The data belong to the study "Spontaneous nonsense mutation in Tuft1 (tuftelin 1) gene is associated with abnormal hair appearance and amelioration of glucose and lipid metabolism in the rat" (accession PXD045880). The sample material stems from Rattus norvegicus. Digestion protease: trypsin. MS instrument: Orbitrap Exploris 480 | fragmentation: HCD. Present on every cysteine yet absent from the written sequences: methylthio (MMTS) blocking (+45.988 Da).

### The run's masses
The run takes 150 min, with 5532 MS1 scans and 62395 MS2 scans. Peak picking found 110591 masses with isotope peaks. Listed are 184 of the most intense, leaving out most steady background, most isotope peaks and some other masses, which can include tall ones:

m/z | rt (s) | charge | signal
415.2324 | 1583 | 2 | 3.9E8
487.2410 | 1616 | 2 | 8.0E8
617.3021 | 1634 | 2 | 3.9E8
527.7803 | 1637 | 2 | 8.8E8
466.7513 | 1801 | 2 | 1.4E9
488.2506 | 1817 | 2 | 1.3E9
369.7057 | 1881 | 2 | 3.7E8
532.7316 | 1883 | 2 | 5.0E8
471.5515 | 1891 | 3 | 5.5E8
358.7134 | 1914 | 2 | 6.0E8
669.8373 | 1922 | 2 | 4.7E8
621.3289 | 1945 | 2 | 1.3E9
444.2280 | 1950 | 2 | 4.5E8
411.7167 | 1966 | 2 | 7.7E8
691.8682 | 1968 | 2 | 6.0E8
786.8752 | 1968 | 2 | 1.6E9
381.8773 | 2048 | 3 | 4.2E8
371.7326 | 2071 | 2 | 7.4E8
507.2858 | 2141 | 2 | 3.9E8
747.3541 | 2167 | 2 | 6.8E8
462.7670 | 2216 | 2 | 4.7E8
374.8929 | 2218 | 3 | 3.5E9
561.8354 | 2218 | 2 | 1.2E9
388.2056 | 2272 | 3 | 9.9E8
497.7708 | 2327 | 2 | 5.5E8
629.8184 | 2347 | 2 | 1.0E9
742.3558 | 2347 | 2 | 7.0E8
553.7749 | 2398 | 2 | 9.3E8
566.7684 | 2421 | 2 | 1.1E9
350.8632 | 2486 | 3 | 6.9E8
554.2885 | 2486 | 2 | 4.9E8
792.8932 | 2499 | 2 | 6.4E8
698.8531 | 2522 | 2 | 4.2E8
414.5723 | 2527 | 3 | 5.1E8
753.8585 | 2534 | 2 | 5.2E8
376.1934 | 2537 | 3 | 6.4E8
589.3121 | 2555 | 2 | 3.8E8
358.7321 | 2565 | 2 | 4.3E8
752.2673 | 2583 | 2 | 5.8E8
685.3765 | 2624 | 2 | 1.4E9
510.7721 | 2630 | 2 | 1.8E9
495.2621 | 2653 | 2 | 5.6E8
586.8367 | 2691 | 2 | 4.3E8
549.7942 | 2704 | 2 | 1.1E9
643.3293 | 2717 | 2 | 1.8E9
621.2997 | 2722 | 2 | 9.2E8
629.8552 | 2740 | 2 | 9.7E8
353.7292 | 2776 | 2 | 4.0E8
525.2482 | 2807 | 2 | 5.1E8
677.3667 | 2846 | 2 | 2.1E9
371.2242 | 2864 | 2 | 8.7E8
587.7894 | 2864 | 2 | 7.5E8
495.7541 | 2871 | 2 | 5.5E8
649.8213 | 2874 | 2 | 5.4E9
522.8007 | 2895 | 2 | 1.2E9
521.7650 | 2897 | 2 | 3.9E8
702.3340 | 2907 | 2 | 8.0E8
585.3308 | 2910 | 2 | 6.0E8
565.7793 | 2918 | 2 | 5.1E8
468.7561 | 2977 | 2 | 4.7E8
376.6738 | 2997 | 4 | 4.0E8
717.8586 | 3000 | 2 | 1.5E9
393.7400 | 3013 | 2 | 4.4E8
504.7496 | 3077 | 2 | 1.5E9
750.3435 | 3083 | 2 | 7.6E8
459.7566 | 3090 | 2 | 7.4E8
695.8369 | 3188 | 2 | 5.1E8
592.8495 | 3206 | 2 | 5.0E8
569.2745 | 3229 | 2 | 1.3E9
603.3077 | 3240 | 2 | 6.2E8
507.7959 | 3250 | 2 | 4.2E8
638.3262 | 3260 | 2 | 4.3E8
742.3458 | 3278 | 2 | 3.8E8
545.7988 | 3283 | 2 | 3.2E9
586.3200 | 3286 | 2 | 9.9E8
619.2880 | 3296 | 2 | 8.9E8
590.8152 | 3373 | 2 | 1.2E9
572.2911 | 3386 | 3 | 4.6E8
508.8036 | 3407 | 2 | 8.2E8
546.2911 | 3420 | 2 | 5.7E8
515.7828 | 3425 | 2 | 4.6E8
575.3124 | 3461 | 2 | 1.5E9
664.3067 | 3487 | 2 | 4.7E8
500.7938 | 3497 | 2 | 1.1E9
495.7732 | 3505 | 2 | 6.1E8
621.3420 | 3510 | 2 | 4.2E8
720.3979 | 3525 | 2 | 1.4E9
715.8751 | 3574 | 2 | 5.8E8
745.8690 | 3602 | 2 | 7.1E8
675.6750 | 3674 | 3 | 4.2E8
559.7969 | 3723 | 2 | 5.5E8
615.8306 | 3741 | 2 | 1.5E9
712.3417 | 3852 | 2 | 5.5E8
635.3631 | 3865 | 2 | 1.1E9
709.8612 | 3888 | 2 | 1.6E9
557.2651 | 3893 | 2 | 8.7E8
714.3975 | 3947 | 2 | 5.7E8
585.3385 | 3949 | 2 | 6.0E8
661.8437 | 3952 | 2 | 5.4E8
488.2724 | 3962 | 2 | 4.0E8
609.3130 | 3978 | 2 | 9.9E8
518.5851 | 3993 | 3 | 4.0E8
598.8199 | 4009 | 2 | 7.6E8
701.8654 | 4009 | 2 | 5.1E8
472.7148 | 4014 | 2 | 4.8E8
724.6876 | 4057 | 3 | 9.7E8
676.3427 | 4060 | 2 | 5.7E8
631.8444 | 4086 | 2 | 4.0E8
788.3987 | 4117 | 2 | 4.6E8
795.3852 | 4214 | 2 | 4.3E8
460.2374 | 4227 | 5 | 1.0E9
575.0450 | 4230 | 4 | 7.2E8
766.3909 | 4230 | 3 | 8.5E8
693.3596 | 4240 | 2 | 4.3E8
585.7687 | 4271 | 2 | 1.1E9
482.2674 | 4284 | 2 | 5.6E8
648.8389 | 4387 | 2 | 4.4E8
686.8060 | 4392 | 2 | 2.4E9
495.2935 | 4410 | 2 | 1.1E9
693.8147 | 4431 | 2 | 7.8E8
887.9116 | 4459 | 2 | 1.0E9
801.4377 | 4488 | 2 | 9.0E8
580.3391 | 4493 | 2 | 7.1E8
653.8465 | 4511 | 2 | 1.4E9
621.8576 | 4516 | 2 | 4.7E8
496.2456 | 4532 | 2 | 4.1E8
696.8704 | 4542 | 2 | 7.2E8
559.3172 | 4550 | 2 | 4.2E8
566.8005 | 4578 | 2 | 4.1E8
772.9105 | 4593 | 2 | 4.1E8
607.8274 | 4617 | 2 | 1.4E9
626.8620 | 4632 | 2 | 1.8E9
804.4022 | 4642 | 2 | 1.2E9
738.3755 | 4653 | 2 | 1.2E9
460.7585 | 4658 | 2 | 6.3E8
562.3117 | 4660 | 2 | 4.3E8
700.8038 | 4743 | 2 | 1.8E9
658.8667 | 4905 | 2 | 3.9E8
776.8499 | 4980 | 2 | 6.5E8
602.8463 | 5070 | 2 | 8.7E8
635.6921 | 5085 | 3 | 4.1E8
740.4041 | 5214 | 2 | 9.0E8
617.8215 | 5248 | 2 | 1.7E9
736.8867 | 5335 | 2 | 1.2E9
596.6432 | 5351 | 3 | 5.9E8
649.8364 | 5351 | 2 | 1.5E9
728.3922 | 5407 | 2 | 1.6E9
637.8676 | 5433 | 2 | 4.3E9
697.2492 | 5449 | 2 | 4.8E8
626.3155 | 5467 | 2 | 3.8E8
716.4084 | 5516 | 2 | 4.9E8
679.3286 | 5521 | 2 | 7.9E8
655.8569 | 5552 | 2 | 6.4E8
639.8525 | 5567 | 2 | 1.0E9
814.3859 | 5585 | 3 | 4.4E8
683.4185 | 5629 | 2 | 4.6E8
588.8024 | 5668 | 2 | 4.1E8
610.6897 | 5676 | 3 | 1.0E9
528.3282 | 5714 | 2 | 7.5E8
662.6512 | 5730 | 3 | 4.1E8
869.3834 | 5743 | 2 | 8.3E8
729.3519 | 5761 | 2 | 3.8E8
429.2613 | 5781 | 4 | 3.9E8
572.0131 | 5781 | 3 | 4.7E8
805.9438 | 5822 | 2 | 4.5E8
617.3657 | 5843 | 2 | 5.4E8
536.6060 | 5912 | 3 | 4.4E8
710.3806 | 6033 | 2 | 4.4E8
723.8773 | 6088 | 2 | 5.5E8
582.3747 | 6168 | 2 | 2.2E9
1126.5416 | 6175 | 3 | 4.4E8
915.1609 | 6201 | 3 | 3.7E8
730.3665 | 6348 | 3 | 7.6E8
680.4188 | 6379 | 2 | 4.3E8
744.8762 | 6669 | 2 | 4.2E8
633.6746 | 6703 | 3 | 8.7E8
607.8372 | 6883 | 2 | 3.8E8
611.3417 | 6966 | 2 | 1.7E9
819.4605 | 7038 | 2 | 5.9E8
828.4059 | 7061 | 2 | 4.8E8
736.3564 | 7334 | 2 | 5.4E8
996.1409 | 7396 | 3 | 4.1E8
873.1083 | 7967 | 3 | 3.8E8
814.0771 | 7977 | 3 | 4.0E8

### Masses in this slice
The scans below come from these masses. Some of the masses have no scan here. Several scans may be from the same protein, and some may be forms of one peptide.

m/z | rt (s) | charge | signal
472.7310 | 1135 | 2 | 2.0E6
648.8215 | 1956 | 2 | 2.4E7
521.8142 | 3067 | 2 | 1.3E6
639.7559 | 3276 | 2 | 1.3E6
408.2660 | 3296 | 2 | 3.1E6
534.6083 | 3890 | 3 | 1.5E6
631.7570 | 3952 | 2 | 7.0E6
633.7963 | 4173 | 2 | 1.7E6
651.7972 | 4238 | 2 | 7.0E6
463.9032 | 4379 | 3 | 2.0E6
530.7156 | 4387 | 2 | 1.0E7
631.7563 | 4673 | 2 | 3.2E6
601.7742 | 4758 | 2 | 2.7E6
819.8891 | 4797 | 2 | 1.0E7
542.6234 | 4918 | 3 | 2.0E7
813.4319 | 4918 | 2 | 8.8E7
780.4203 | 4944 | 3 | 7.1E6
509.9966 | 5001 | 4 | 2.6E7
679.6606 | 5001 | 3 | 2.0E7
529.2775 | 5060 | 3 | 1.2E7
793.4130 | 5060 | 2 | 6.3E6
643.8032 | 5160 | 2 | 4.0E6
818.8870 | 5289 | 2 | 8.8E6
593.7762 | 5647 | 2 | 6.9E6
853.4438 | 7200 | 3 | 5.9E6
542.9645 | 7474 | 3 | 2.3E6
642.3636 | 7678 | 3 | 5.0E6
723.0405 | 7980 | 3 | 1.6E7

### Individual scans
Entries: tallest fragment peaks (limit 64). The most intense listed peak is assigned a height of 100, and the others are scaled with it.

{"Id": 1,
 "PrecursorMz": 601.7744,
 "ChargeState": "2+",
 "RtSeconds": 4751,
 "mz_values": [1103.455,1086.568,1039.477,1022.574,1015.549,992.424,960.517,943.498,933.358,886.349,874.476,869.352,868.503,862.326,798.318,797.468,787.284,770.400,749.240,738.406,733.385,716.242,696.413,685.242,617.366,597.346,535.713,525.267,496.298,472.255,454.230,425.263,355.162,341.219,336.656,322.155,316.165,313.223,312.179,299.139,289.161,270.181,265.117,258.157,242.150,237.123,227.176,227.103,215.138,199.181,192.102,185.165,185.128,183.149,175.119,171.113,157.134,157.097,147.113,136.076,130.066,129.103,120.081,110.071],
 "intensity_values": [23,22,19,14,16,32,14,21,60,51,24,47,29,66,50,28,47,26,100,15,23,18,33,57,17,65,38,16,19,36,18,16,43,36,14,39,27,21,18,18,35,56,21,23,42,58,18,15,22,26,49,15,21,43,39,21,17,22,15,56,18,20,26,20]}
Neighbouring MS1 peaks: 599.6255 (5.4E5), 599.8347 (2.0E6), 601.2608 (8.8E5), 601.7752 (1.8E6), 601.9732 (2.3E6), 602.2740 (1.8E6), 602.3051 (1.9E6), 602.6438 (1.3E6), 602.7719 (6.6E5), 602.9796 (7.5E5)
Match: VGLAICYDM(ox)R
ID confidence: confident, 99%
Interpreted peaks:
129.103	a2
136.076	imm. Y
157.097	b2
175.119	y1
242.150	internal GLA
258.157	y2-CH4SO
270.181	b3
313.223	a4
322.155	y2
341.219	b4
685.242	y5-CH4SO
749.240	y5
862.326	y6
933.358	y7

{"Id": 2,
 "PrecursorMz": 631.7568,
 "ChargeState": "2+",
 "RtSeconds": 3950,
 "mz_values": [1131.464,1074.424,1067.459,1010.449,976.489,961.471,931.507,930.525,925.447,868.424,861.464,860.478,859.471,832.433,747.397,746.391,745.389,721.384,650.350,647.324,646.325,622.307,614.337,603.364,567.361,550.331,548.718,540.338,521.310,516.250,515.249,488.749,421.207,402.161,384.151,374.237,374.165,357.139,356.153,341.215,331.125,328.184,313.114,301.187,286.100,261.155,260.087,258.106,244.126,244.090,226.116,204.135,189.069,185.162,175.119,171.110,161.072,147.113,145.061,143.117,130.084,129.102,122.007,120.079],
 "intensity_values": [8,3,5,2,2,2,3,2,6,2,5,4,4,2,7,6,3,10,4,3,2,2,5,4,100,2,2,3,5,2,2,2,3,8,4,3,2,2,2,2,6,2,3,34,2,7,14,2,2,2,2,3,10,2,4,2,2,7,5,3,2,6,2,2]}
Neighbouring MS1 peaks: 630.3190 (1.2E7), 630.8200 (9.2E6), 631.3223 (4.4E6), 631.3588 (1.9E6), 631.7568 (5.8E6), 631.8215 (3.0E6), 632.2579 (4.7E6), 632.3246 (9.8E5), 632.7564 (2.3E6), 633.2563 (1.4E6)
Match: MGCGM(ox)AEFLNK
ID confidence: confident, 99%
Interpreted peaks:
120.079	imm. F
129.102	y1-H2O
130.084	y1-NH3
147.113	y1
161.072	a2
189.069	b2
244.126	y2-NH3
261.155	y2
374.237	y3
521.310	y4
650.350	y5
721.384	y6
868.424	y7
925.447	y8
1010.449	y9-CH4SO
1067.459	y10-CH4SO
1131.464	y10

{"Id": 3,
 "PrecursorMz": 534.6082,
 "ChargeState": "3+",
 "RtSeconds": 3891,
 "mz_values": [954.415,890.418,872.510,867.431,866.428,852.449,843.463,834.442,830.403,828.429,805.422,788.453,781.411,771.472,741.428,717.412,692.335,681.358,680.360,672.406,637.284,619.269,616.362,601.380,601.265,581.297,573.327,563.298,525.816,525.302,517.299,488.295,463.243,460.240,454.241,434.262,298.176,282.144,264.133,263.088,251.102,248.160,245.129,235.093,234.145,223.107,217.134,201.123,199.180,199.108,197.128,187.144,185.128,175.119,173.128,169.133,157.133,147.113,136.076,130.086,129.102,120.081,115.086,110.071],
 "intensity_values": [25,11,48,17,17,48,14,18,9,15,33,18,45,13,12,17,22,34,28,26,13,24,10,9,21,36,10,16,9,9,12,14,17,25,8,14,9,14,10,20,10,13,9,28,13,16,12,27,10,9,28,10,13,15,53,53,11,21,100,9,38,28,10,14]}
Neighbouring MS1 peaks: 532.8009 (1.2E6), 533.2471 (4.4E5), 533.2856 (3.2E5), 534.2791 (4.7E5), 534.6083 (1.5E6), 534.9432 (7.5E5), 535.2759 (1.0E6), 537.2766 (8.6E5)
Match: YSSPTTIATVM(ox)SLSK
ID confidence: confident, 99%
Interpreted peaks:
129.102	y1-H2O
130.086	y1-NH3
136.076	imm. Y
147.113	y1
223.107	a2
234.145	y2
251.102	b2
282.144	y5-H2O^2
434.262	y4
517.299	y5-CH4SO
581.297	y5
616.362	y6-CH4SO
619.269	b6-H2O
637.284	b6
680.360	y6
717.412	y7-CH4SO
781.411	y7
788.453	y8-CH4SO
834.442	y8-H2O
852.449	y8

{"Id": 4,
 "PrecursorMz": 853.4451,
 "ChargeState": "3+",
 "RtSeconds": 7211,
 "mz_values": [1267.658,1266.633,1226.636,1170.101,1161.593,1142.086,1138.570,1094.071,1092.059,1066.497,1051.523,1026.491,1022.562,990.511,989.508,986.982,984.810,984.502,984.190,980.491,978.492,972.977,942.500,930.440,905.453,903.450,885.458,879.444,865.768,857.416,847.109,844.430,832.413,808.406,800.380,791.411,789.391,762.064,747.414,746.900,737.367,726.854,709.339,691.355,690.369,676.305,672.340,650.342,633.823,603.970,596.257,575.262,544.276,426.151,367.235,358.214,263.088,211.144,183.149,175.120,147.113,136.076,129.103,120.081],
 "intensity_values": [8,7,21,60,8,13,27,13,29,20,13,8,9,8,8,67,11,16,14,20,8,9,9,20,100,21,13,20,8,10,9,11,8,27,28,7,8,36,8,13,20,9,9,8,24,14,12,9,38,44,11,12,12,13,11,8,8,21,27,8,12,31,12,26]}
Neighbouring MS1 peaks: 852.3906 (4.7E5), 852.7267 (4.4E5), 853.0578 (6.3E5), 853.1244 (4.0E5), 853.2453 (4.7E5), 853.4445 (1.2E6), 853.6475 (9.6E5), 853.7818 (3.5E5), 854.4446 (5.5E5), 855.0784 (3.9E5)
Match: RHQQPLLFMDLLYNLTPDGMR
ID confidence: probable, 90%
Interpreted peaks:
120.081	imm. F
136.076	imm. Y
175.120	y1
575.262	y5
633.823	b10^2
676.305	y6
690.369	b11^2
746.900	b12^2
789.391	y7
885.458	b14^2
903.450	y8
1066.497	y9
1161.593	y10-H2O
1266.633	b10

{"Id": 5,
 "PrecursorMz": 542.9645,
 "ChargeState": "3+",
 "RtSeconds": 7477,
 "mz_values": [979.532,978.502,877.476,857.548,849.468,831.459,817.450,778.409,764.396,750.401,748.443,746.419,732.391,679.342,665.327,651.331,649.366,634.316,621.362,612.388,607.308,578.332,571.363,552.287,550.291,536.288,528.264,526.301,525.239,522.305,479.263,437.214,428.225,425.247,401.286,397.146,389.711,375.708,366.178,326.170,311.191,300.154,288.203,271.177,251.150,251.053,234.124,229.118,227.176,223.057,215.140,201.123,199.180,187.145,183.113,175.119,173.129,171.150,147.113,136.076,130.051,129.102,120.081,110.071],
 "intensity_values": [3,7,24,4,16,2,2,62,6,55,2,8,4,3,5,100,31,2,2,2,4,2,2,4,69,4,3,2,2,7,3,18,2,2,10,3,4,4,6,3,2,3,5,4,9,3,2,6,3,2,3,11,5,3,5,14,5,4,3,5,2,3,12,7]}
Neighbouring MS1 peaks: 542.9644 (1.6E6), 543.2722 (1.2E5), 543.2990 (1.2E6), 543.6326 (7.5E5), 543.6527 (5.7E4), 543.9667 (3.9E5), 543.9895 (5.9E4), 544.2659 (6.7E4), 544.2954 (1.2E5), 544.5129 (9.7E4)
Match: LHDAIVEVVTCLLR
ID confidence: confident, 99%
Interpreted peaks:
110.071	imm. H
173.129	internal VT-CO
175.119	y1
183.113	internal VT-H2O
199.180	internal LL-CO
201.123	internal VT
223.057	internal TC-CO
227.176	internal LL
229.118	internal VE
251.053	internal TC
251.150	b2
271.177	y2-NH3
288.203	y2
300.154	internal DAI
326.170	y5^2
366.178	b3
375.708	y6^2
389.711	b7^2
401.286	y3
437.214	b4
649.366	b6
651.331	y5
732.391	y6-H2O
750.401	y6
778.409	b7
831.459	y7-H2O
849.468	y7
877.476	b8
978.502	y8

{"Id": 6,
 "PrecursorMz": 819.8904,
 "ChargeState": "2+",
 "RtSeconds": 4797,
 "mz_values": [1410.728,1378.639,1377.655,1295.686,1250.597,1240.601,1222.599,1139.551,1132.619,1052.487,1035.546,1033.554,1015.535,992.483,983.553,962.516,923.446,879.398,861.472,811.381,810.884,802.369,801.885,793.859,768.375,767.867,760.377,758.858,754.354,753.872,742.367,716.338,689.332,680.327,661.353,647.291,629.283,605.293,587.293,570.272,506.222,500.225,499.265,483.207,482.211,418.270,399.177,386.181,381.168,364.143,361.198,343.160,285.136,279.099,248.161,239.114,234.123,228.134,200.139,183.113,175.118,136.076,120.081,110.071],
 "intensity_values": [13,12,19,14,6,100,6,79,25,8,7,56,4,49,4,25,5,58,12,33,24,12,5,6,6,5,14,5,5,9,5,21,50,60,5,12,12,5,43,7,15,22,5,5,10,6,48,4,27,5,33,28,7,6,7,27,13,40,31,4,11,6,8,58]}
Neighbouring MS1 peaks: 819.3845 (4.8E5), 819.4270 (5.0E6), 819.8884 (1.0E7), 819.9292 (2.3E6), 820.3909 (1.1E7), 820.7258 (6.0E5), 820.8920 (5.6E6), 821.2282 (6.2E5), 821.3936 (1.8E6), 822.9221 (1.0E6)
Match: NFHTFLYEPEWR
ID confidence: confident, 99%
Interpreted peaks:
110.071	imm. H
120.081	imm. F
136.076	imm. Y
175.118	y1
234.123	a2
239.114	internal HT
285.136	internal FH
361.198	y2
381.168	b3-H2O
386.181	internal FHT
399.177	b3
482.211	b4-H2O
499.265	internal HTFL
500.225	b4
587.293	y4
629.283	b5-H2O
647.291	b5
680.327	y10-H2O^2
689.332	y10^2
716.338	y5
742.367	b6-H2O
754.354	y11-NH3^2
760.377	b6
810.884	prec-H2O^2
811.381	prec-NH3^2
879.398	y6
923.446	b7
992.483	y7
1052.487	b8
1139.551	y8
1240.601	y9
1377.655	y10
Looks chimeric with: NLDYVATSINEAVTK (2+, m/z 819.43): b2 228.134, y2 248.161, b3 343.160, b4 506.222, b5 605.293, y6 661.353, y8 861.472, y9 962.516, y10 1033.554, y11 1132.619, y12 1295.686

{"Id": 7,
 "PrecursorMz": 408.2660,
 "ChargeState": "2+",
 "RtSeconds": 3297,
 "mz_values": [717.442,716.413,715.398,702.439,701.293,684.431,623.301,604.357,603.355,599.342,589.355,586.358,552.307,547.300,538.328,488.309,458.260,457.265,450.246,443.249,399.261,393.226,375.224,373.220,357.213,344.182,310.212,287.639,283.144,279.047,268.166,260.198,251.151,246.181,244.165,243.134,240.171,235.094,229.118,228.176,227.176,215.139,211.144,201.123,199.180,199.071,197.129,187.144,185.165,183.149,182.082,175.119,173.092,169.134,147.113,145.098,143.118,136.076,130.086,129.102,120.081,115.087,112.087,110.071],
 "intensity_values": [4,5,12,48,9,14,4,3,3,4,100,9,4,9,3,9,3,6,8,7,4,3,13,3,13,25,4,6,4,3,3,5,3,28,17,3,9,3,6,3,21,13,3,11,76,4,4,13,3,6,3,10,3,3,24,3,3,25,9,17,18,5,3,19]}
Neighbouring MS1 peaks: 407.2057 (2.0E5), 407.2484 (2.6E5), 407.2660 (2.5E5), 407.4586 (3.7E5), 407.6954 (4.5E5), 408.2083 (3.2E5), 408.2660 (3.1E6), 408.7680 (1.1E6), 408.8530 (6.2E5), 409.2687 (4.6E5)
Match: ILTIEVK
ID confidence: probable, 90%
Interpreted peaks:
129.102	y1-H2O
130.086	y1-NH3
147.113	y1
187.144	internal LT-CO
197.129	internal LT-H2O
199.180	a2
201.123	internal EV-CO
215.139	internal LT
227.176	b2
229.118	internal EV
243.134	internal IE
246.181	y2
310.212	b3-H2O
344.182	internal TIE
357.213	y3-H2O
375.224	y3
399.261	prec-H2O^2
443.249	internal TIEV
457.265	internal LTIE
488.309	y4
589.355	y5
684.431	y6-H2O
702.439	y6

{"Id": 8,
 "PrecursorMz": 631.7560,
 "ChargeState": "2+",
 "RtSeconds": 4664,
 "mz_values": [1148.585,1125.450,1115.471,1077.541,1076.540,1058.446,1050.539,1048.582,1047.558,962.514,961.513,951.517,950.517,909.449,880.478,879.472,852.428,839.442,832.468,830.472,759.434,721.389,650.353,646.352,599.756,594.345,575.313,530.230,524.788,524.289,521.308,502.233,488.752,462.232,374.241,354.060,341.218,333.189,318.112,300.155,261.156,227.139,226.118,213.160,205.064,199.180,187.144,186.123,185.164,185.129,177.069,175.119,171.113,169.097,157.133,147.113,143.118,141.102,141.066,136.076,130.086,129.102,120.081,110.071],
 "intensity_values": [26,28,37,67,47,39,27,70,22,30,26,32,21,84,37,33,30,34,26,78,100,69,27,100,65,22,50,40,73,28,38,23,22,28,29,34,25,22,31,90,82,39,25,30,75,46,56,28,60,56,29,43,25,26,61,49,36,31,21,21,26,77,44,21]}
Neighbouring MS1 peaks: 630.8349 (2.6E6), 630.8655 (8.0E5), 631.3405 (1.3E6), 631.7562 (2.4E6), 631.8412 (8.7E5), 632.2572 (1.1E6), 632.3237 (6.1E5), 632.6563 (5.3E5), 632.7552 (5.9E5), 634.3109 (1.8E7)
Same precursor as scan 2, but 12 min later. A modification may sit on another residue here, which would move the fragments between the two sites. Recurring here: scan 2's y1, y2, y3, y4, y5 and y6.
Match: M(ox)GCGMAEFLNK
ID confidence: confident, 99%
Interpreted peaks:
120.081	imm. F
129.102	y1-H2O
130.086	y1-NH3
141.066	b2-CH4SO
147.113	y1
177.069	a2
205.064	b2
261.156	y2
354.060	b3
374.241	y3
521.308	y4
599.756	prec-CH4SO^2
650.353	y5
721.389	y6
852.428	y7
909.449	y8
1058.446	y9
1115.471	y10
Looks chimeric with: LADMALALESAR (2+, m/z 630.84): y1 175.119, b2 185.129, b3 300.155, y3 333.189, y4 462.232, b5 502.233, y5 575.313, y6 646.352, y7 759.434, y8 830.472, y9 961.513, y10 1076.540

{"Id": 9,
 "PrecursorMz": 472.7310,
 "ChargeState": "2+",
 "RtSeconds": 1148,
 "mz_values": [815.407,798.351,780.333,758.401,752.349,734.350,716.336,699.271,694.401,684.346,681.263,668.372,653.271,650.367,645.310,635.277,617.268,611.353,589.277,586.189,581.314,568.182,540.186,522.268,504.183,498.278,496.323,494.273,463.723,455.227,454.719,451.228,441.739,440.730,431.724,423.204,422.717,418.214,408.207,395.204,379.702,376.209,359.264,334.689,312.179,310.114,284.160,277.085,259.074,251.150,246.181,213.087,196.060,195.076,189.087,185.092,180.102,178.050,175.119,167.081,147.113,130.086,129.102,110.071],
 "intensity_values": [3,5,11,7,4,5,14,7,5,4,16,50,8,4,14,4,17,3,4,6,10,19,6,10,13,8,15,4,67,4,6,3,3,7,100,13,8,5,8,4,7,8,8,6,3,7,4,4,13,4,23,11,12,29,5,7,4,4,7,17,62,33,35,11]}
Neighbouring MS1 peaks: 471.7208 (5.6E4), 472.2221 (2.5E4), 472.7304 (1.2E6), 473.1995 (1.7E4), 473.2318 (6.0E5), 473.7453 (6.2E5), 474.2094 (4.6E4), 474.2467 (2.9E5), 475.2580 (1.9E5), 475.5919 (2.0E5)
Match: EM(ox)GDHLVK
ID confidence: confident, 99%
Interpreted peaks:
110.071	imm. H
129.102	y1-H2O
130.086	y1-NH3
147.113	y1
213.087	b2-CH4SO
246.181	y2
251.150	internal HL
259.074	b2-H2O
277.085	b2
310.114	internal GDH
334.689	y6^2
359.264	y3
376.209	y7-CH4SO^2
408.207	y7^2
440.730	prec-CH4SO^2
463.723	prec-H2O^2
496.323	y4
568.182	b5-H2O
586.189	b5
611.353	y5
635.277	b6-CH4SO
650.367	y6-H2O
668.372	y6
681.263	b6-H2O
699.271	b6
734.350	b7-CH4SO
780.333	b7-H2O
798.351	b7
815.407	y7

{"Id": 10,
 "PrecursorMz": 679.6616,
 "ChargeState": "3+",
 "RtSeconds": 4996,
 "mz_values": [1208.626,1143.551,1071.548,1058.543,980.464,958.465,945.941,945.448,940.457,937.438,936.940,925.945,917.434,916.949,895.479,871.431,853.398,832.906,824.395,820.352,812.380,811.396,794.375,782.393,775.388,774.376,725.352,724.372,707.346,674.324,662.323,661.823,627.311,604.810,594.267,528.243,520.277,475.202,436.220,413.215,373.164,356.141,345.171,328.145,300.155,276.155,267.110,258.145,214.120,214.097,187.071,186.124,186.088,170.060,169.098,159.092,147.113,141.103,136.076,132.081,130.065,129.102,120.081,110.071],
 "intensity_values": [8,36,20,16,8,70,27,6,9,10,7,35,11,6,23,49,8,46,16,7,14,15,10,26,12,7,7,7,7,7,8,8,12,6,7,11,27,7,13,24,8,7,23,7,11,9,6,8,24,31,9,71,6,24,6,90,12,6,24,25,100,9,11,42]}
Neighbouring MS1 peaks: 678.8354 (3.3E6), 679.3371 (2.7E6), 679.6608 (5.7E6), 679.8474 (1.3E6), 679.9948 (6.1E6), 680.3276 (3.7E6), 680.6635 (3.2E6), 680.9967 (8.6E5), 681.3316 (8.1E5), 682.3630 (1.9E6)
Match: WWDNLNHLSPFVDHEK
ID confidence: confident, 99%
Interpreted peaks:
110.071	imm. H
120.081	imm. F
129.102	y1-H2O
147.113	y1
159.092	imm. W
258.145	y2-H2O
267.110	internal HE
276.155	y2
345.171	a2
373.164	b2
413.215	y3
436.220	y7^2
475.202	b7-NH3^2
528.243	y4
604.810	y10^2
627.311	y5
661.823	y11^2
662.323	y11^2 iso1
774.376	y6
775.388	y13^2
824.395	y14-NH3^2
832.906	y14^2
871.431	y7
916.949	y15-H2O^2
917.434	y15-NH3^2
925.945	y15^2
940.457	y8-H2O
945.941	b15^2
958.465	y8
1071.548	y9
Looks chimeric with: EGLYITEEIYK (2+, m/z 679.35): b2 187.071, b3 300.155, y6 782.393, y7 895.479, y8 1058.543

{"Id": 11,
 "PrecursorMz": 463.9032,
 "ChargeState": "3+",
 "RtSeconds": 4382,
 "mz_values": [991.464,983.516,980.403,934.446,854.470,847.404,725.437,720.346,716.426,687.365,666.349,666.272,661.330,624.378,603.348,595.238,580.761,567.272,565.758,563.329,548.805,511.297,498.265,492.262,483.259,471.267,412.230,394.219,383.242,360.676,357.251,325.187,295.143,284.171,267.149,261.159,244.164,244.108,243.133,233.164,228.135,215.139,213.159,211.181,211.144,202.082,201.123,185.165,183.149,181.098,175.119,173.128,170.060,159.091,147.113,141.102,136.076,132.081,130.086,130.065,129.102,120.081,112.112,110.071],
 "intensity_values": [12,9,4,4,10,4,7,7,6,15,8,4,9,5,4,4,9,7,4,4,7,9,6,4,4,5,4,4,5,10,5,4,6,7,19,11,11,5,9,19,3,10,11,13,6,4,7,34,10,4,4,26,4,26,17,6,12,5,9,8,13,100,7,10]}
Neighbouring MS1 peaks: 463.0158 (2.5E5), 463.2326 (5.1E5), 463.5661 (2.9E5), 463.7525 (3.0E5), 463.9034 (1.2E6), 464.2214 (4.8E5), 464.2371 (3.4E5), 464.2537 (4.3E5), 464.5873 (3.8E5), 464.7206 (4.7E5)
Match: VLWGSWYDHVK
ID confidence: confident, 99%
Interpreted peaks:
110.071	imm. H
129.102	y1-H2O
130.086	y1-NH3
136.076	imm. Y
147.113	y1
159.091	imm. W
185.165	a2
213.159	b2
383.242	y3
498.265	y4
580.761	y9-NH3^2
661.330	y5
847.404	y6
934.446	y7
991.464	y8
Looks chimeric with: FFLEETLVQHK (3+, m/z 464.25): y2 284.171, b2 295.143, y3 412.230, y4 511.297, y7 854.470, y8 983.516

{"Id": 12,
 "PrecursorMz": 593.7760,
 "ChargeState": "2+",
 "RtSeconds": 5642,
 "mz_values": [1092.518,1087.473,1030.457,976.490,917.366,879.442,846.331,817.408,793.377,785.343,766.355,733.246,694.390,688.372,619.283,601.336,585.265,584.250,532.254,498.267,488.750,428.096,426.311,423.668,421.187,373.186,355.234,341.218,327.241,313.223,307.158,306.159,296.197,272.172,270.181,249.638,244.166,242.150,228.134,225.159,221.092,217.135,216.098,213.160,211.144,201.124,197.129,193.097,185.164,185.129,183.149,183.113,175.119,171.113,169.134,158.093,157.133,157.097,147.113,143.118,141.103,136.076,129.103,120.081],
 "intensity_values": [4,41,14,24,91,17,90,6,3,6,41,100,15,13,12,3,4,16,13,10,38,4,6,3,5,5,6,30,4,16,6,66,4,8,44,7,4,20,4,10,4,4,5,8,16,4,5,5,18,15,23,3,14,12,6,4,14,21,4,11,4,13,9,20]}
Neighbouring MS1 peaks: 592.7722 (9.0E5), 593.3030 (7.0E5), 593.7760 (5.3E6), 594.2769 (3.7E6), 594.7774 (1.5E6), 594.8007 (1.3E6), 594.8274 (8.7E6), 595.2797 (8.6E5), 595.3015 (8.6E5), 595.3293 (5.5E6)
Compared with scan 1, this peptide measures about 16.00 Da lighter. Recurring here: scan 1's b2, b3, b4 and y1. Moved by the same mass: scan 1's y2 to 306.159, y5 to 733.246, y6 to 846.331, y7 to 917.366.
Match: VGLAICYDMR
ID confidence: confident, 99%
Interpreted peaks:
129.103	a2
136.076	imm. Y
143.118	internal GL-CO
157.097	b2
157.133	internal LA-CO
158.093	y1-NH3
171.113	internal GL
175.119	y1
185.129	internal LA
242.150	internal GLA
270.181	b3
306.159	y2
313.223	a4
341.218	b4
355.234	internal GLAI
421.187	y3
423.668	y6^2
428.096	internal CYD
584.250	y4
585.265	prec-NH3^2
733.246	y5
766.355	b7
846.331	y6
917.366	y7
1030.457	y8
1087.473	y9

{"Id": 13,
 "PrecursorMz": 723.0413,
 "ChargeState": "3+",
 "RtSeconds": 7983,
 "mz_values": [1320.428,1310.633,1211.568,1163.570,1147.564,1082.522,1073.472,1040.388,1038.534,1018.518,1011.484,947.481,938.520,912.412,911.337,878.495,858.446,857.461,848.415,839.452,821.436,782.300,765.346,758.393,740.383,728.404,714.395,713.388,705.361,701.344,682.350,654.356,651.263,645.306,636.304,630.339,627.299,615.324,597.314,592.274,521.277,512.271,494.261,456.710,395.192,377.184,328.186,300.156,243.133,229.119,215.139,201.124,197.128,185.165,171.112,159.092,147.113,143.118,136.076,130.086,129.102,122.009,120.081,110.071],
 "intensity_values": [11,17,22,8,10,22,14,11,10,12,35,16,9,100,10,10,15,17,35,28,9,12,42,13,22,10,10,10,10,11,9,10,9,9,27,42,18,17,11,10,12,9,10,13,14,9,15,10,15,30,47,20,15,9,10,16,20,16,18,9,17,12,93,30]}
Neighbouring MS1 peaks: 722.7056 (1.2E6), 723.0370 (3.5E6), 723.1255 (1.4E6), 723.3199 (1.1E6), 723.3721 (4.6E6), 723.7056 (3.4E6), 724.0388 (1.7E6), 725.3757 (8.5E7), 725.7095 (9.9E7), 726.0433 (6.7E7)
Match: ELSTVDLVVEAVFEDM(ox)NLK
ID confidence: probable, 90%
Interpreted peaks:
120.081	imm. F
129.102	y1-H2O
130.086	y1-NH3
143.118	internal AV-CO
147.113	y1
171.112	internal AV
201.124	internal LS
215.139	a2
229.119	internal DL
243.133	b2
300.156	internal VEA
328.186	internal VDL
456.710	y7^2
512.271	b5-H2O
521.277	y4
627.299	b6-H2O
636.304	y5
645.306	b6
701.344	y6-CH4SO
705.361	y12^2
740.383	b7-H2O
758.393	b7
765.346	y6
839.452	b8-H2O
848.415	y7-CH4SO
857.461	b8
912.412	y7
938.520	b9-H2O
947.481	y8-CH4SO
1011.484	y8
1018.518	y9-CH4SO
1082.522	y9
1147.564	y10-CH4SO
1211.568	y10
1310.633	y11

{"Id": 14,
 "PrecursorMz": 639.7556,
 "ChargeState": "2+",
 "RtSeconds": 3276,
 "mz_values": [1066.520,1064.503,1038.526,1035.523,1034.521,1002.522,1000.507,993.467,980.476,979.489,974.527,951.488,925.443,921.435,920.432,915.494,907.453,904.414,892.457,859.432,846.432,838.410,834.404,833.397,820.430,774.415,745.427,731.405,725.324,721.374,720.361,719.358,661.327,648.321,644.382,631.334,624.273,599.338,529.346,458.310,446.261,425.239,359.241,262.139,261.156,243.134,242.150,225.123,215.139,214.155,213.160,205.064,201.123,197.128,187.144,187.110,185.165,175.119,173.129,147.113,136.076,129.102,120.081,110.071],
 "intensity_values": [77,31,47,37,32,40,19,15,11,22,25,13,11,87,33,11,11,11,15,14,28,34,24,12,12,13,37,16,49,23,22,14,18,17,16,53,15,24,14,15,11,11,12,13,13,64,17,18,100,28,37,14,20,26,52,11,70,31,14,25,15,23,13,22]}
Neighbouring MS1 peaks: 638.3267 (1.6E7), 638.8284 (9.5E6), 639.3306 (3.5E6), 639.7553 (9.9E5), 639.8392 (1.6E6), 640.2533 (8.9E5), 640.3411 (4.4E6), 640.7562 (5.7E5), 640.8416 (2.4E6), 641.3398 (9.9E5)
Relative to scan 2, this peptide measures about 16.00 Da heavier. The peaks in common include that scan's y1, y2 and y8. Moved by the same mass: scan 2's b2 to 205.064.
Match: M(ox)GCGM(ox)AEFLNK
ID confidence: probable, 90%
Interpreted peaks:
120.081	imm. F
129.102	y1-H2O
147.113	y1
205.064	b2
261.156	y2
925.443	y8

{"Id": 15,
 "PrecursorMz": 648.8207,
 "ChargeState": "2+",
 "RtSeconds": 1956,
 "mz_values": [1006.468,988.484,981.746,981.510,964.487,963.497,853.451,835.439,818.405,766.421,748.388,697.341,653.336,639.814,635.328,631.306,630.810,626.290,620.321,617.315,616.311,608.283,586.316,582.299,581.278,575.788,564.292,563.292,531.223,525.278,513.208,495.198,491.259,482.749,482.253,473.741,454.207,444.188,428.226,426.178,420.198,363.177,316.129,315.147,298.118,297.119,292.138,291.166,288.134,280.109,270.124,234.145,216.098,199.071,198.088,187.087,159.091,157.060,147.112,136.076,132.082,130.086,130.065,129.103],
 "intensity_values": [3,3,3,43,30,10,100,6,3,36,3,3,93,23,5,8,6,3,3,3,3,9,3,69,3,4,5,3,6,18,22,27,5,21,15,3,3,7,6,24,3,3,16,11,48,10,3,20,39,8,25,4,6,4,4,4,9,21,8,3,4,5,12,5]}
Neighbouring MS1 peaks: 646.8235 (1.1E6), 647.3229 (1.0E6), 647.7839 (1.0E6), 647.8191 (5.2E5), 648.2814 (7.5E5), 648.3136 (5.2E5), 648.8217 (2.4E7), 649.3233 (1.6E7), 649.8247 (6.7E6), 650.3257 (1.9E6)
Match: EWQSLAGPHGSK
ID confidence: confident, 99%
Interpreted peaks:
129.103	y1-H2O
130.086	y1-NH3
147.112	y1
159.091	imm. W
198.088	internal QS-H2O
216.098	internal QS
234.145	y2
288.134	a2
291.166	y3
292.138	internal GPH
298.118	b2-H2O
315.147	internal WQ
316.129	b2
363.177	internal AGPH
426.178	b3-H2O
428.226	y4
444.188	b3
482.253	y10-H2O^2
482.749	y10-NH3^2
491.259	y10^2
513.208	b4-H2O
525.278	y5
531.223	b4
564.292	y6-H2O
575.788	y11-NH3^2
582.299	y6
626.290	b5-H2O
635.328	y7-H2O
639.814	prec-H2O^2
653.336	y7
766.421	y8
835.439	y9-H2O
853.451	y9
963.497	y10-H2O
964.487	y10-NH3
981.510	y10
1006.468	b9

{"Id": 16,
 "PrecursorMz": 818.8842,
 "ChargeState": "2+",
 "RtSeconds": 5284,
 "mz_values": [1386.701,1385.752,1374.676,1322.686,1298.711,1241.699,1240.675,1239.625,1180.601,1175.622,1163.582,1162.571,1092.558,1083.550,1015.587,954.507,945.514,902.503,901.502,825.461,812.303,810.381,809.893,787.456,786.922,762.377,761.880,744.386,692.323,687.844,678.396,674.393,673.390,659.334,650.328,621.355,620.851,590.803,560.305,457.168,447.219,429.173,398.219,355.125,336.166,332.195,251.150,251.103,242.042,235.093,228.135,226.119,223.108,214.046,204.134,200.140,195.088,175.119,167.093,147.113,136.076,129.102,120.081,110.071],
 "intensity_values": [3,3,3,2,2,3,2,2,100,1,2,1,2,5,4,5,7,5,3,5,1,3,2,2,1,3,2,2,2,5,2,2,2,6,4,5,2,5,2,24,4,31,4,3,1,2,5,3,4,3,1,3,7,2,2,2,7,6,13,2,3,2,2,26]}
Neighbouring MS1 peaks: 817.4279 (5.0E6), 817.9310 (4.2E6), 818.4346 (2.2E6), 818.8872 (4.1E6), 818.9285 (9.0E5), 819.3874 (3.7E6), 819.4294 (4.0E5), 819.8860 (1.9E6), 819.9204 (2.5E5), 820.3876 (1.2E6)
Match: CLGHPEEFYNLLR
ID confidence: confident, 99%
Interpreted peaks:
110.071	imm. H
120.081	imm. F
136.076	imm. Y
167.093	internal GH-CO
175.119	y1
195.088	internal GH
200.140	internal NL-CO
228.135	internal NL
235.093	a2
429.173	a4
457.168	b4
590.803	y9^2
650.328	y10-H2O^2
659.334	y10^2
678.396	y5
687.844	y11^2
744.386	y12^2
812.303	b7
825.461	y6
954.507	y7
1083.550	y8
1163.582	y9-NH3
1180.601	y9
1374.676	y11
Looks chimeric with: SYSGPQIDILIDQGK (2+, m/z 817.43): y1 147.113, y2 204.134, b2 251.103, y3 332.195, y4 447.219, y5 560.305, y6 673.390, y8 901.502

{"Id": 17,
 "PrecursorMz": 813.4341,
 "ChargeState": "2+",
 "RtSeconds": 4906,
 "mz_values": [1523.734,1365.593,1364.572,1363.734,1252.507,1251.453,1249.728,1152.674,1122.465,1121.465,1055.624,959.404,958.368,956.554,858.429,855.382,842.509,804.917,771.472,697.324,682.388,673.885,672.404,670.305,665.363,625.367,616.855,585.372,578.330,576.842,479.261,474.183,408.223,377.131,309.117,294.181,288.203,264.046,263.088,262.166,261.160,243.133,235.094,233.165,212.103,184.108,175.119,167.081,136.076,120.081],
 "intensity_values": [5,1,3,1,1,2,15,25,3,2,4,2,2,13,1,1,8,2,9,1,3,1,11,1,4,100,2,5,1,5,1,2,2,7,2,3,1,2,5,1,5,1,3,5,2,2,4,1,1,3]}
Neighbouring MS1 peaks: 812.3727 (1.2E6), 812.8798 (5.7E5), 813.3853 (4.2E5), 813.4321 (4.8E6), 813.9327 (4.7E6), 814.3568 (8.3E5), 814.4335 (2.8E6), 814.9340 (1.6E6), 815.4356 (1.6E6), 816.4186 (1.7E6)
Match: LCNPPVNAVSPTVIR
ID confidence: confident, 99%
Interpreted peaks:
175.119	y1
184.108	internal NP-CO
212.103	internal NP
235.094	a2
263.088	b2
264.046	internal CN
288.203	y2
294.181	internal PPV
377.131	b3
408.223	internal NPPV
474.183	b4
479.261	internal PPVNA
576.842	y11^2
578.330	internal PPVNAV
585.372	y5
616.855	y12-NH3^2
625.367	y12^2
670.305	b6
672.404	y6
682.388	y13^2
771.472	y7
804.917	prec-NH3^2
842.509	y8
855.382	b8
956.554	y9
1055.624	y10
1152.674	y11
1249.728	y12

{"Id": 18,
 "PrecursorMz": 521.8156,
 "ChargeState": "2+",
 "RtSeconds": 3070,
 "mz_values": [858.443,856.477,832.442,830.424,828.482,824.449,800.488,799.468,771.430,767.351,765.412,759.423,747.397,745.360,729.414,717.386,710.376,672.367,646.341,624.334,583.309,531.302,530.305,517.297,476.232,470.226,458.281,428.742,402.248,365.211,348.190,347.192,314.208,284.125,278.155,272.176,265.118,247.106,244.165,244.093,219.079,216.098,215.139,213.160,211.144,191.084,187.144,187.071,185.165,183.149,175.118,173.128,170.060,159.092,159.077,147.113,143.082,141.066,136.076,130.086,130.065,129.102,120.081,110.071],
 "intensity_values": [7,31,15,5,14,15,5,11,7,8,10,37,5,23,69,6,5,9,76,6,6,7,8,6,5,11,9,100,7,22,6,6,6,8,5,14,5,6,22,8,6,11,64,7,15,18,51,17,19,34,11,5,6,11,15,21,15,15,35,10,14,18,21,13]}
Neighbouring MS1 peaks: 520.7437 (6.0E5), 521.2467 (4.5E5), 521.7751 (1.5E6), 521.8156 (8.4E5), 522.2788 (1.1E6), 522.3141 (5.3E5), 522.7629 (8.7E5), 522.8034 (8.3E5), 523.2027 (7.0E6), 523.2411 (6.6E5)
Match: TLVPATEAIK
ID confidence: probable, 90%
Interpreted peaks:
129.102	y1-H2O
130.086	y1-NH3
147.113	y1
187.144	a2
215.139	b2
314.208	b3
365.211	y7^2
470.226	internal PATEA
583.309	internal PATEAI
729.414	y7
765.412	b8-H2O
828.482	y8
Looks chimeric with: ADPLGLEAEK (2+, m/z 521.78): b2 187.071, b3 284.125, y3 347.192, y4 476.232, y6 646.341, y7 759.423, y8 856.477

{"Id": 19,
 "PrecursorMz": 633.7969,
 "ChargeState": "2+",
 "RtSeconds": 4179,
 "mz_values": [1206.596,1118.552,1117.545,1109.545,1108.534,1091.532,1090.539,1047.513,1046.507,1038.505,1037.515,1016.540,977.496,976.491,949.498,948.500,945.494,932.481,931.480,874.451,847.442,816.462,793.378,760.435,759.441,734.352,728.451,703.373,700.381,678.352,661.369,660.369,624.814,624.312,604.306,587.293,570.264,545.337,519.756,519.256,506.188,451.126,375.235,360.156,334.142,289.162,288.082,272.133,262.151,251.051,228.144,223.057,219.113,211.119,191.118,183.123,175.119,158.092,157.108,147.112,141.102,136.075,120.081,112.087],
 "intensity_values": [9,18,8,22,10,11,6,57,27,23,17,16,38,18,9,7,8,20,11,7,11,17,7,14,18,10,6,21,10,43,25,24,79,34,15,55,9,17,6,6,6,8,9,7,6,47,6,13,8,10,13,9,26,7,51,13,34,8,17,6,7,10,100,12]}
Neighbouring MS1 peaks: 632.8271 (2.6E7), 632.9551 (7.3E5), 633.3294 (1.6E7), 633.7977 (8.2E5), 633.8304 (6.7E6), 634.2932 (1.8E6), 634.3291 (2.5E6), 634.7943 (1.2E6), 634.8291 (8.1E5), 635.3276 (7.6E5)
Match: TCAELVQEATR
ID confidence: probable, 90%
Interpreted peaks:
112.087	imm. R-NH3
157.108	y1-H2O
158.092	y1-NH3
175.119	y1
223.057	a2
251.051	b2
451.126	b4
604.306	y5
703.373	y6
816.462	y7
945.494	y8
1016.540	y9
Looks chimeric with: FADGDVDAVLSR (2+, m/z 632.81): b2 219.113, y2 262.151, b3 334.142, y3 375.235, b5 506.188, y5 545.337, y6 660.369, y9 931.480, y10 1046.507, y11 1117.545

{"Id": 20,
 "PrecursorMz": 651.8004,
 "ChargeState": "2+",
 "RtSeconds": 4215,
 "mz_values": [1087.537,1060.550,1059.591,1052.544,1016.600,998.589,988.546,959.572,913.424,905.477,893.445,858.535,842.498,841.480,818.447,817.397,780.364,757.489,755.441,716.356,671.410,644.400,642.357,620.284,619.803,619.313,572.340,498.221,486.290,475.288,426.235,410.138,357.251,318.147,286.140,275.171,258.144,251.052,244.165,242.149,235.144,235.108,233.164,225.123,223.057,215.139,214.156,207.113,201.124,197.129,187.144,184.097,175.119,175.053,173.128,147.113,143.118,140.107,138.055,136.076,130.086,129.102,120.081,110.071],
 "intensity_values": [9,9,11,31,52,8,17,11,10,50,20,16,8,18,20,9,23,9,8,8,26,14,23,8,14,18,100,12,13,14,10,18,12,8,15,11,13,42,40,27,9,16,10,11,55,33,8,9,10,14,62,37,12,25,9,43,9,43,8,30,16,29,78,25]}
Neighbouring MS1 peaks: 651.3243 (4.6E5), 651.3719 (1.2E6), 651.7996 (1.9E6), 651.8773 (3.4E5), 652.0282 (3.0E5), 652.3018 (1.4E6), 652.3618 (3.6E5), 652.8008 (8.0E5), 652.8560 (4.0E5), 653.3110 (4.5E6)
Match: TCFSM(ox)VPSLQK
ID confidence: confident, 99%
Interpreted peaks:
120.081	imm. F
129.102	y1-H2O
130.086	y1-NH3
147.113	y1
223.057	a2
251.052	b2
258.144	y2-NH3
275.171	y2
426.235	internal PSLQ
475.288	y4
572.340	y5
619.803	prec-CH4SO^2
671.410	y6
818.447	y7
841.480	y8-CH4SO
905.477	y8
988.546	y9-CH4SO
1052.544	y9

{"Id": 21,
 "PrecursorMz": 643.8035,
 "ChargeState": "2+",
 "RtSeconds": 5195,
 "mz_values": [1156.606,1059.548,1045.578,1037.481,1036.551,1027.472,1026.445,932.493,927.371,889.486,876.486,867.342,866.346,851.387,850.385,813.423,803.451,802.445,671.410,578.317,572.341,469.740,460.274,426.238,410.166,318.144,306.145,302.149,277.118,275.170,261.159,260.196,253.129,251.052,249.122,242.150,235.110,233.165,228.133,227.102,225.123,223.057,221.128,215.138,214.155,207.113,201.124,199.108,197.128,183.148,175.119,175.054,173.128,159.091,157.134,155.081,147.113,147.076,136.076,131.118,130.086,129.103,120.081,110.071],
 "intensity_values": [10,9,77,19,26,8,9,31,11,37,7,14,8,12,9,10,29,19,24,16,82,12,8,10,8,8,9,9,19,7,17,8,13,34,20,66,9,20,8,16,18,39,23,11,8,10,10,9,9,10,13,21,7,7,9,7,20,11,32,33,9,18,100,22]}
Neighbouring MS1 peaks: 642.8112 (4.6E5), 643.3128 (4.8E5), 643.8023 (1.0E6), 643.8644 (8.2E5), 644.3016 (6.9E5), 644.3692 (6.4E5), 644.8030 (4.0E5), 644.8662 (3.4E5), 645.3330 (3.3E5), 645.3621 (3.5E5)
Relative to scan 20, this peptide measures about 15.99 Da lighter. The peaks in common include that scan's b2, y1, y2, y5 and y6. Shifted by that mass: that scan's y7 to 802.445, y8 to 889.486, y9 to 1036.551.
Match: TCFSMVPSLQK
ID confidence: confident, 99%
Interpreted peaks:
120.081	imm. F
129.103	y1-H2O
130.086	y1-NH3
147.113	y1
223.057	a2
251.052	b2
275.170	y2
572.341	y5
671.410	y6
802.445	y7
889.486	y8
1036.551	y9
Looks chimeric with: LQLETEIEALK (2+, m/z 643.86): b2 242.150, y2 260.196, y4 460.274, y7 803.451, y8 932.493, y9 1045.578

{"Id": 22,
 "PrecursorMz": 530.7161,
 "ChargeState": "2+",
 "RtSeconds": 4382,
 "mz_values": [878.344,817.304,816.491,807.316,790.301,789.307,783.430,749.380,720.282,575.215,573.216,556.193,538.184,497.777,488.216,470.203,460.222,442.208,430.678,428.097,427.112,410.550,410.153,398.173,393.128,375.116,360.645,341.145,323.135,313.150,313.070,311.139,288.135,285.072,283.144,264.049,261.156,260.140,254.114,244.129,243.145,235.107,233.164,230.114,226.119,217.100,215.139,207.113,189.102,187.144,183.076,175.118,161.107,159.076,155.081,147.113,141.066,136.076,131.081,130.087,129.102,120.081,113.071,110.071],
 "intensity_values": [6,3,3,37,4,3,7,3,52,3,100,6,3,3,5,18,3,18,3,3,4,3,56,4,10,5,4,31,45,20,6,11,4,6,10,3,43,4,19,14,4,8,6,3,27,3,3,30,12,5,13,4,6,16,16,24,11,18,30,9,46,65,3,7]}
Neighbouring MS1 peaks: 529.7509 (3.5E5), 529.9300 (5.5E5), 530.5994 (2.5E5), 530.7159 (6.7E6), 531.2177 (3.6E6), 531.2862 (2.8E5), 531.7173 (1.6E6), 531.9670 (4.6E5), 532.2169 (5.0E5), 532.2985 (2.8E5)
Match: (pyro)-QAASFYCNK
ID confidence: confident, 99%
Interpreted peaks:
120.081	imm. F
129.102	y1-H2O
130.087	y1-NH3
131.081	internal AS-CO
136.076	imm. Y
141.066	internal AS-H2O
147.113	y1
155.081	a2
159.076	internal AS
183.076	b2
207.113	internal SF-CO
226.119	a3
230.114	internal AAS
235.107	internal SF
243.145	y2-H2O
244.129	y2-NH3
254.114	b3
261.156	y2
264.049	internal CN
283.144	internal FY-CO
311.139	internal FY
313.150	a4
323.135	b4-H2O
341.145	b4
360.645	y5^2
393.128	y3-NH3
398.173	internal SFY
410.153	y3
427.112	internal YCN
430.678	y7-H2O^2
460.222	a5
470.203	b5-H2O
488.216	b5
556.193	y4-NH3
573.216	y4
720.282	y5
789.307	y6-H2O
807.316	y6

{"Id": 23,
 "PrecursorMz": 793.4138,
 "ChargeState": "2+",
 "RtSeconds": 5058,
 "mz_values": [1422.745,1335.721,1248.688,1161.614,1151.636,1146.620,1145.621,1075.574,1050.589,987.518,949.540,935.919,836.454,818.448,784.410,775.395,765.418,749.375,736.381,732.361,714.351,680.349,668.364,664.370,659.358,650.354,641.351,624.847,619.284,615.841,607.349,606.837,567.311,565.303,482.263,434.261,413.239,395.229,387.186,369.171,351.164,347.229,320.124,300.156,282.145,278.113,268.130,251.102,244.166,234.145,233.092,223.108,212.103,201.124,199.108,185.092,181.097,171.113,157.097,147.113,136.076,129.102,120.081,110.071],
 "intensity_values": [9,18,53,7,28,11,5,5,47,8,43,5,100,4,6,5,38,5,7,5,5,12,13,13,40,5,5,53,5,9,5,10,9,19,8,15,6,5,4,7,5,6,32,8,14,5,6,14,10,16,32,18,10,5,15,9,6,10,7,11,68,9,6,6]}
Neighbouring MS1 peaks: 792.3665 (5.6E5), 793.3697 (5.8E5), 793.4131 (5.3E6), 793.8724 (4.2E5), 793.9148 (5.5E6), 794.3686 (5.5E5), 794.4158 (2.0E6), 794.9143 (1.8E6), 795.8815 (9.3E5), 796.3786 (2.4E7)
Relative to scan 3, the neutral mass is about 15.99 Da lighter. Recurring here: that scan's b2, y1, y2 and y4. Shifted by that mass: scan 3's y5 to 565.303, y6 to 664.370, y7 to 765.418, y8 to 836.454.
Match: YSSPTTIATVMSLSK
ID confidence: confident, 99%
Interpreted peaks:
129.102	y1-H2O
136.076	imm. Y
147.113	y1
157.097	internal SP-CO
171.113	internal PT-CO
181.097	internal PT-H2O
185.092	internal SP
199.108	internal PT
201.124	internal TV
223.108	a2
233.092	b2-H2O
234.145	y2
251.102	b2
282.145	internal PTT-H2O
300.156	internal PTT
320.124	b3-H2O
347.229	y3
387.186	internal SPTT
413.239	internal PTTI
434.261	y4
565.303	y5
567.311	y11-H2O^2
615.841	y12-H2O^2
624.847	y12^2
659.358	y13-H2O^2
664.370	y6
668.364	y13^2
732.361	b7-H2O
765.418	y7
784.410	prec-H2O^2
818.448	y8-H2O
836.454	y8
949.540	y9
1050.589	y10
1151.636	y11
1248.688	y12
1335.721	y13
1422.745	y14

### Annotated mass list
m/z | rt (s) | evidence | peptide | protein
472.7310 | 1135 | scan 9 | EM(ox)GDHLVK | Hpd
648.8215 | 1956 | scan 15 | EWQSLAGPHGSK | Ehhadh
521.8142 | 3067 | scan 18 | TLVPATEAIK | Psap
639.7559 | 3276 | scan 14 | M(ox)GCGM(ox)AEFLNK | Fdft1
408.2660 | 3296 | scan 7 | ILTIEVK | -
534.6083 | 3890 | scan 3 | YSSPTTIATVM(ox)SLSK | Ehhadh
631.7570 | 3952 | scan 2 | MGCGM(ox)AEFLNK | Fdft1
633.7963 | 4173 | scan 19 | TCAELVQEATR | Nit1
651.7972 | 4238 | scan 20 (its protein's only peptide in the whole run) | TCFSM(ox)VPSLQK | Isoc2a (rests on one peptide)
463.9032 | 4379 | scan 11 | VLWGSWYDHVK | Sult1c1
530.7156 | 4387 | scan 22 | (pyro)-QAASFYCNK | Hpd
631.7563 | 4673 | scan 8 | M(ox)GCGMAEFLNK | Fdft1
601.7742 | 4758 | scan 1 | VGLAICYDM(ox)R | Nit1
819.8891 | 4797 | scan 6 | NFHTFLYEPEWR | Fdft1
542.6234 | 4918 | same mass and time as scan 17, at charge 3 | LCNPPVNAVSPTVIR | Ehhadh
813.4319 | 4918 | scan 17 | LCNPPVNAVSPTVIR | Ehhadh
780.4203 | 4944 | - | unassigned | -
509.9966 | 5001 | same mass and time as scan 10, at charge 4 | WWDNLNHLSPFVDHEK | Idi1
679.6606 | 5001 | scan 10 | WWDNLNHLSPFVDHEK | Idi1
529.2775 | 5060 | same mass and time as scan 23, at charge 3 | YSSPTTIATVMSLSK | Ehhadh
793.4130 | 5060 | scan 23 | YSSPTTIATVMSLSK | Ehhadh
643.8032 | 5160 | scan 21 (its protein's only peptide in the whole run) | TCFSMVPSLQK | Isoc2a (rests on one peptide)
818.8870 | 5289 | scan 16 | CLGHPEEFYNLLR | Fdft1
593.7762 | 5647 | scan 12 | VGLAICYDMR | Nit1
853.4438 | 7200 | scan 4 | RHQQPLLFMDLLYNLTPDGMR | Cyp4f1
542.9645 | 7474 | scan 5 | LHDAIVEVVTCLLR | Dnm1l
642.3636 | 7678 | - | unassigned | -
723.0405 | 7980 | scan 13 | ELSTVDLVVEAVFEDM(ox)NLK | Ehhadh

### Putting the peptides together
- Scans 1, 12 and 19: 2 peptides of Deaminated glutathione amidase (Nit1, Q7TQ94). These scans cover residues 67-77 and 199-208 of its 327 residues.
- Scans 2, 6, 8, 14 and 16: 3 peptides of Squalene synthase (Fdft1, Q02769). These scans cover residues 6-18, 99-110 and 150-160 of its 416 residues.
- Scans 3, 13, 15, 17 and 23: 4 peptides of Peroxisomal bifunctional enzyme (Ehhadh, P07896). These scans cover residues 16-30, 370-388, 449-463 and 710-721 of its 722 residues.
- Scans 9 and 22: 2 peptides of 4-hydroxyphenylpyruvate dioxygenase (Hpd, P32755). These scans cover residues 31-39 and 81-88 of its 393 residues.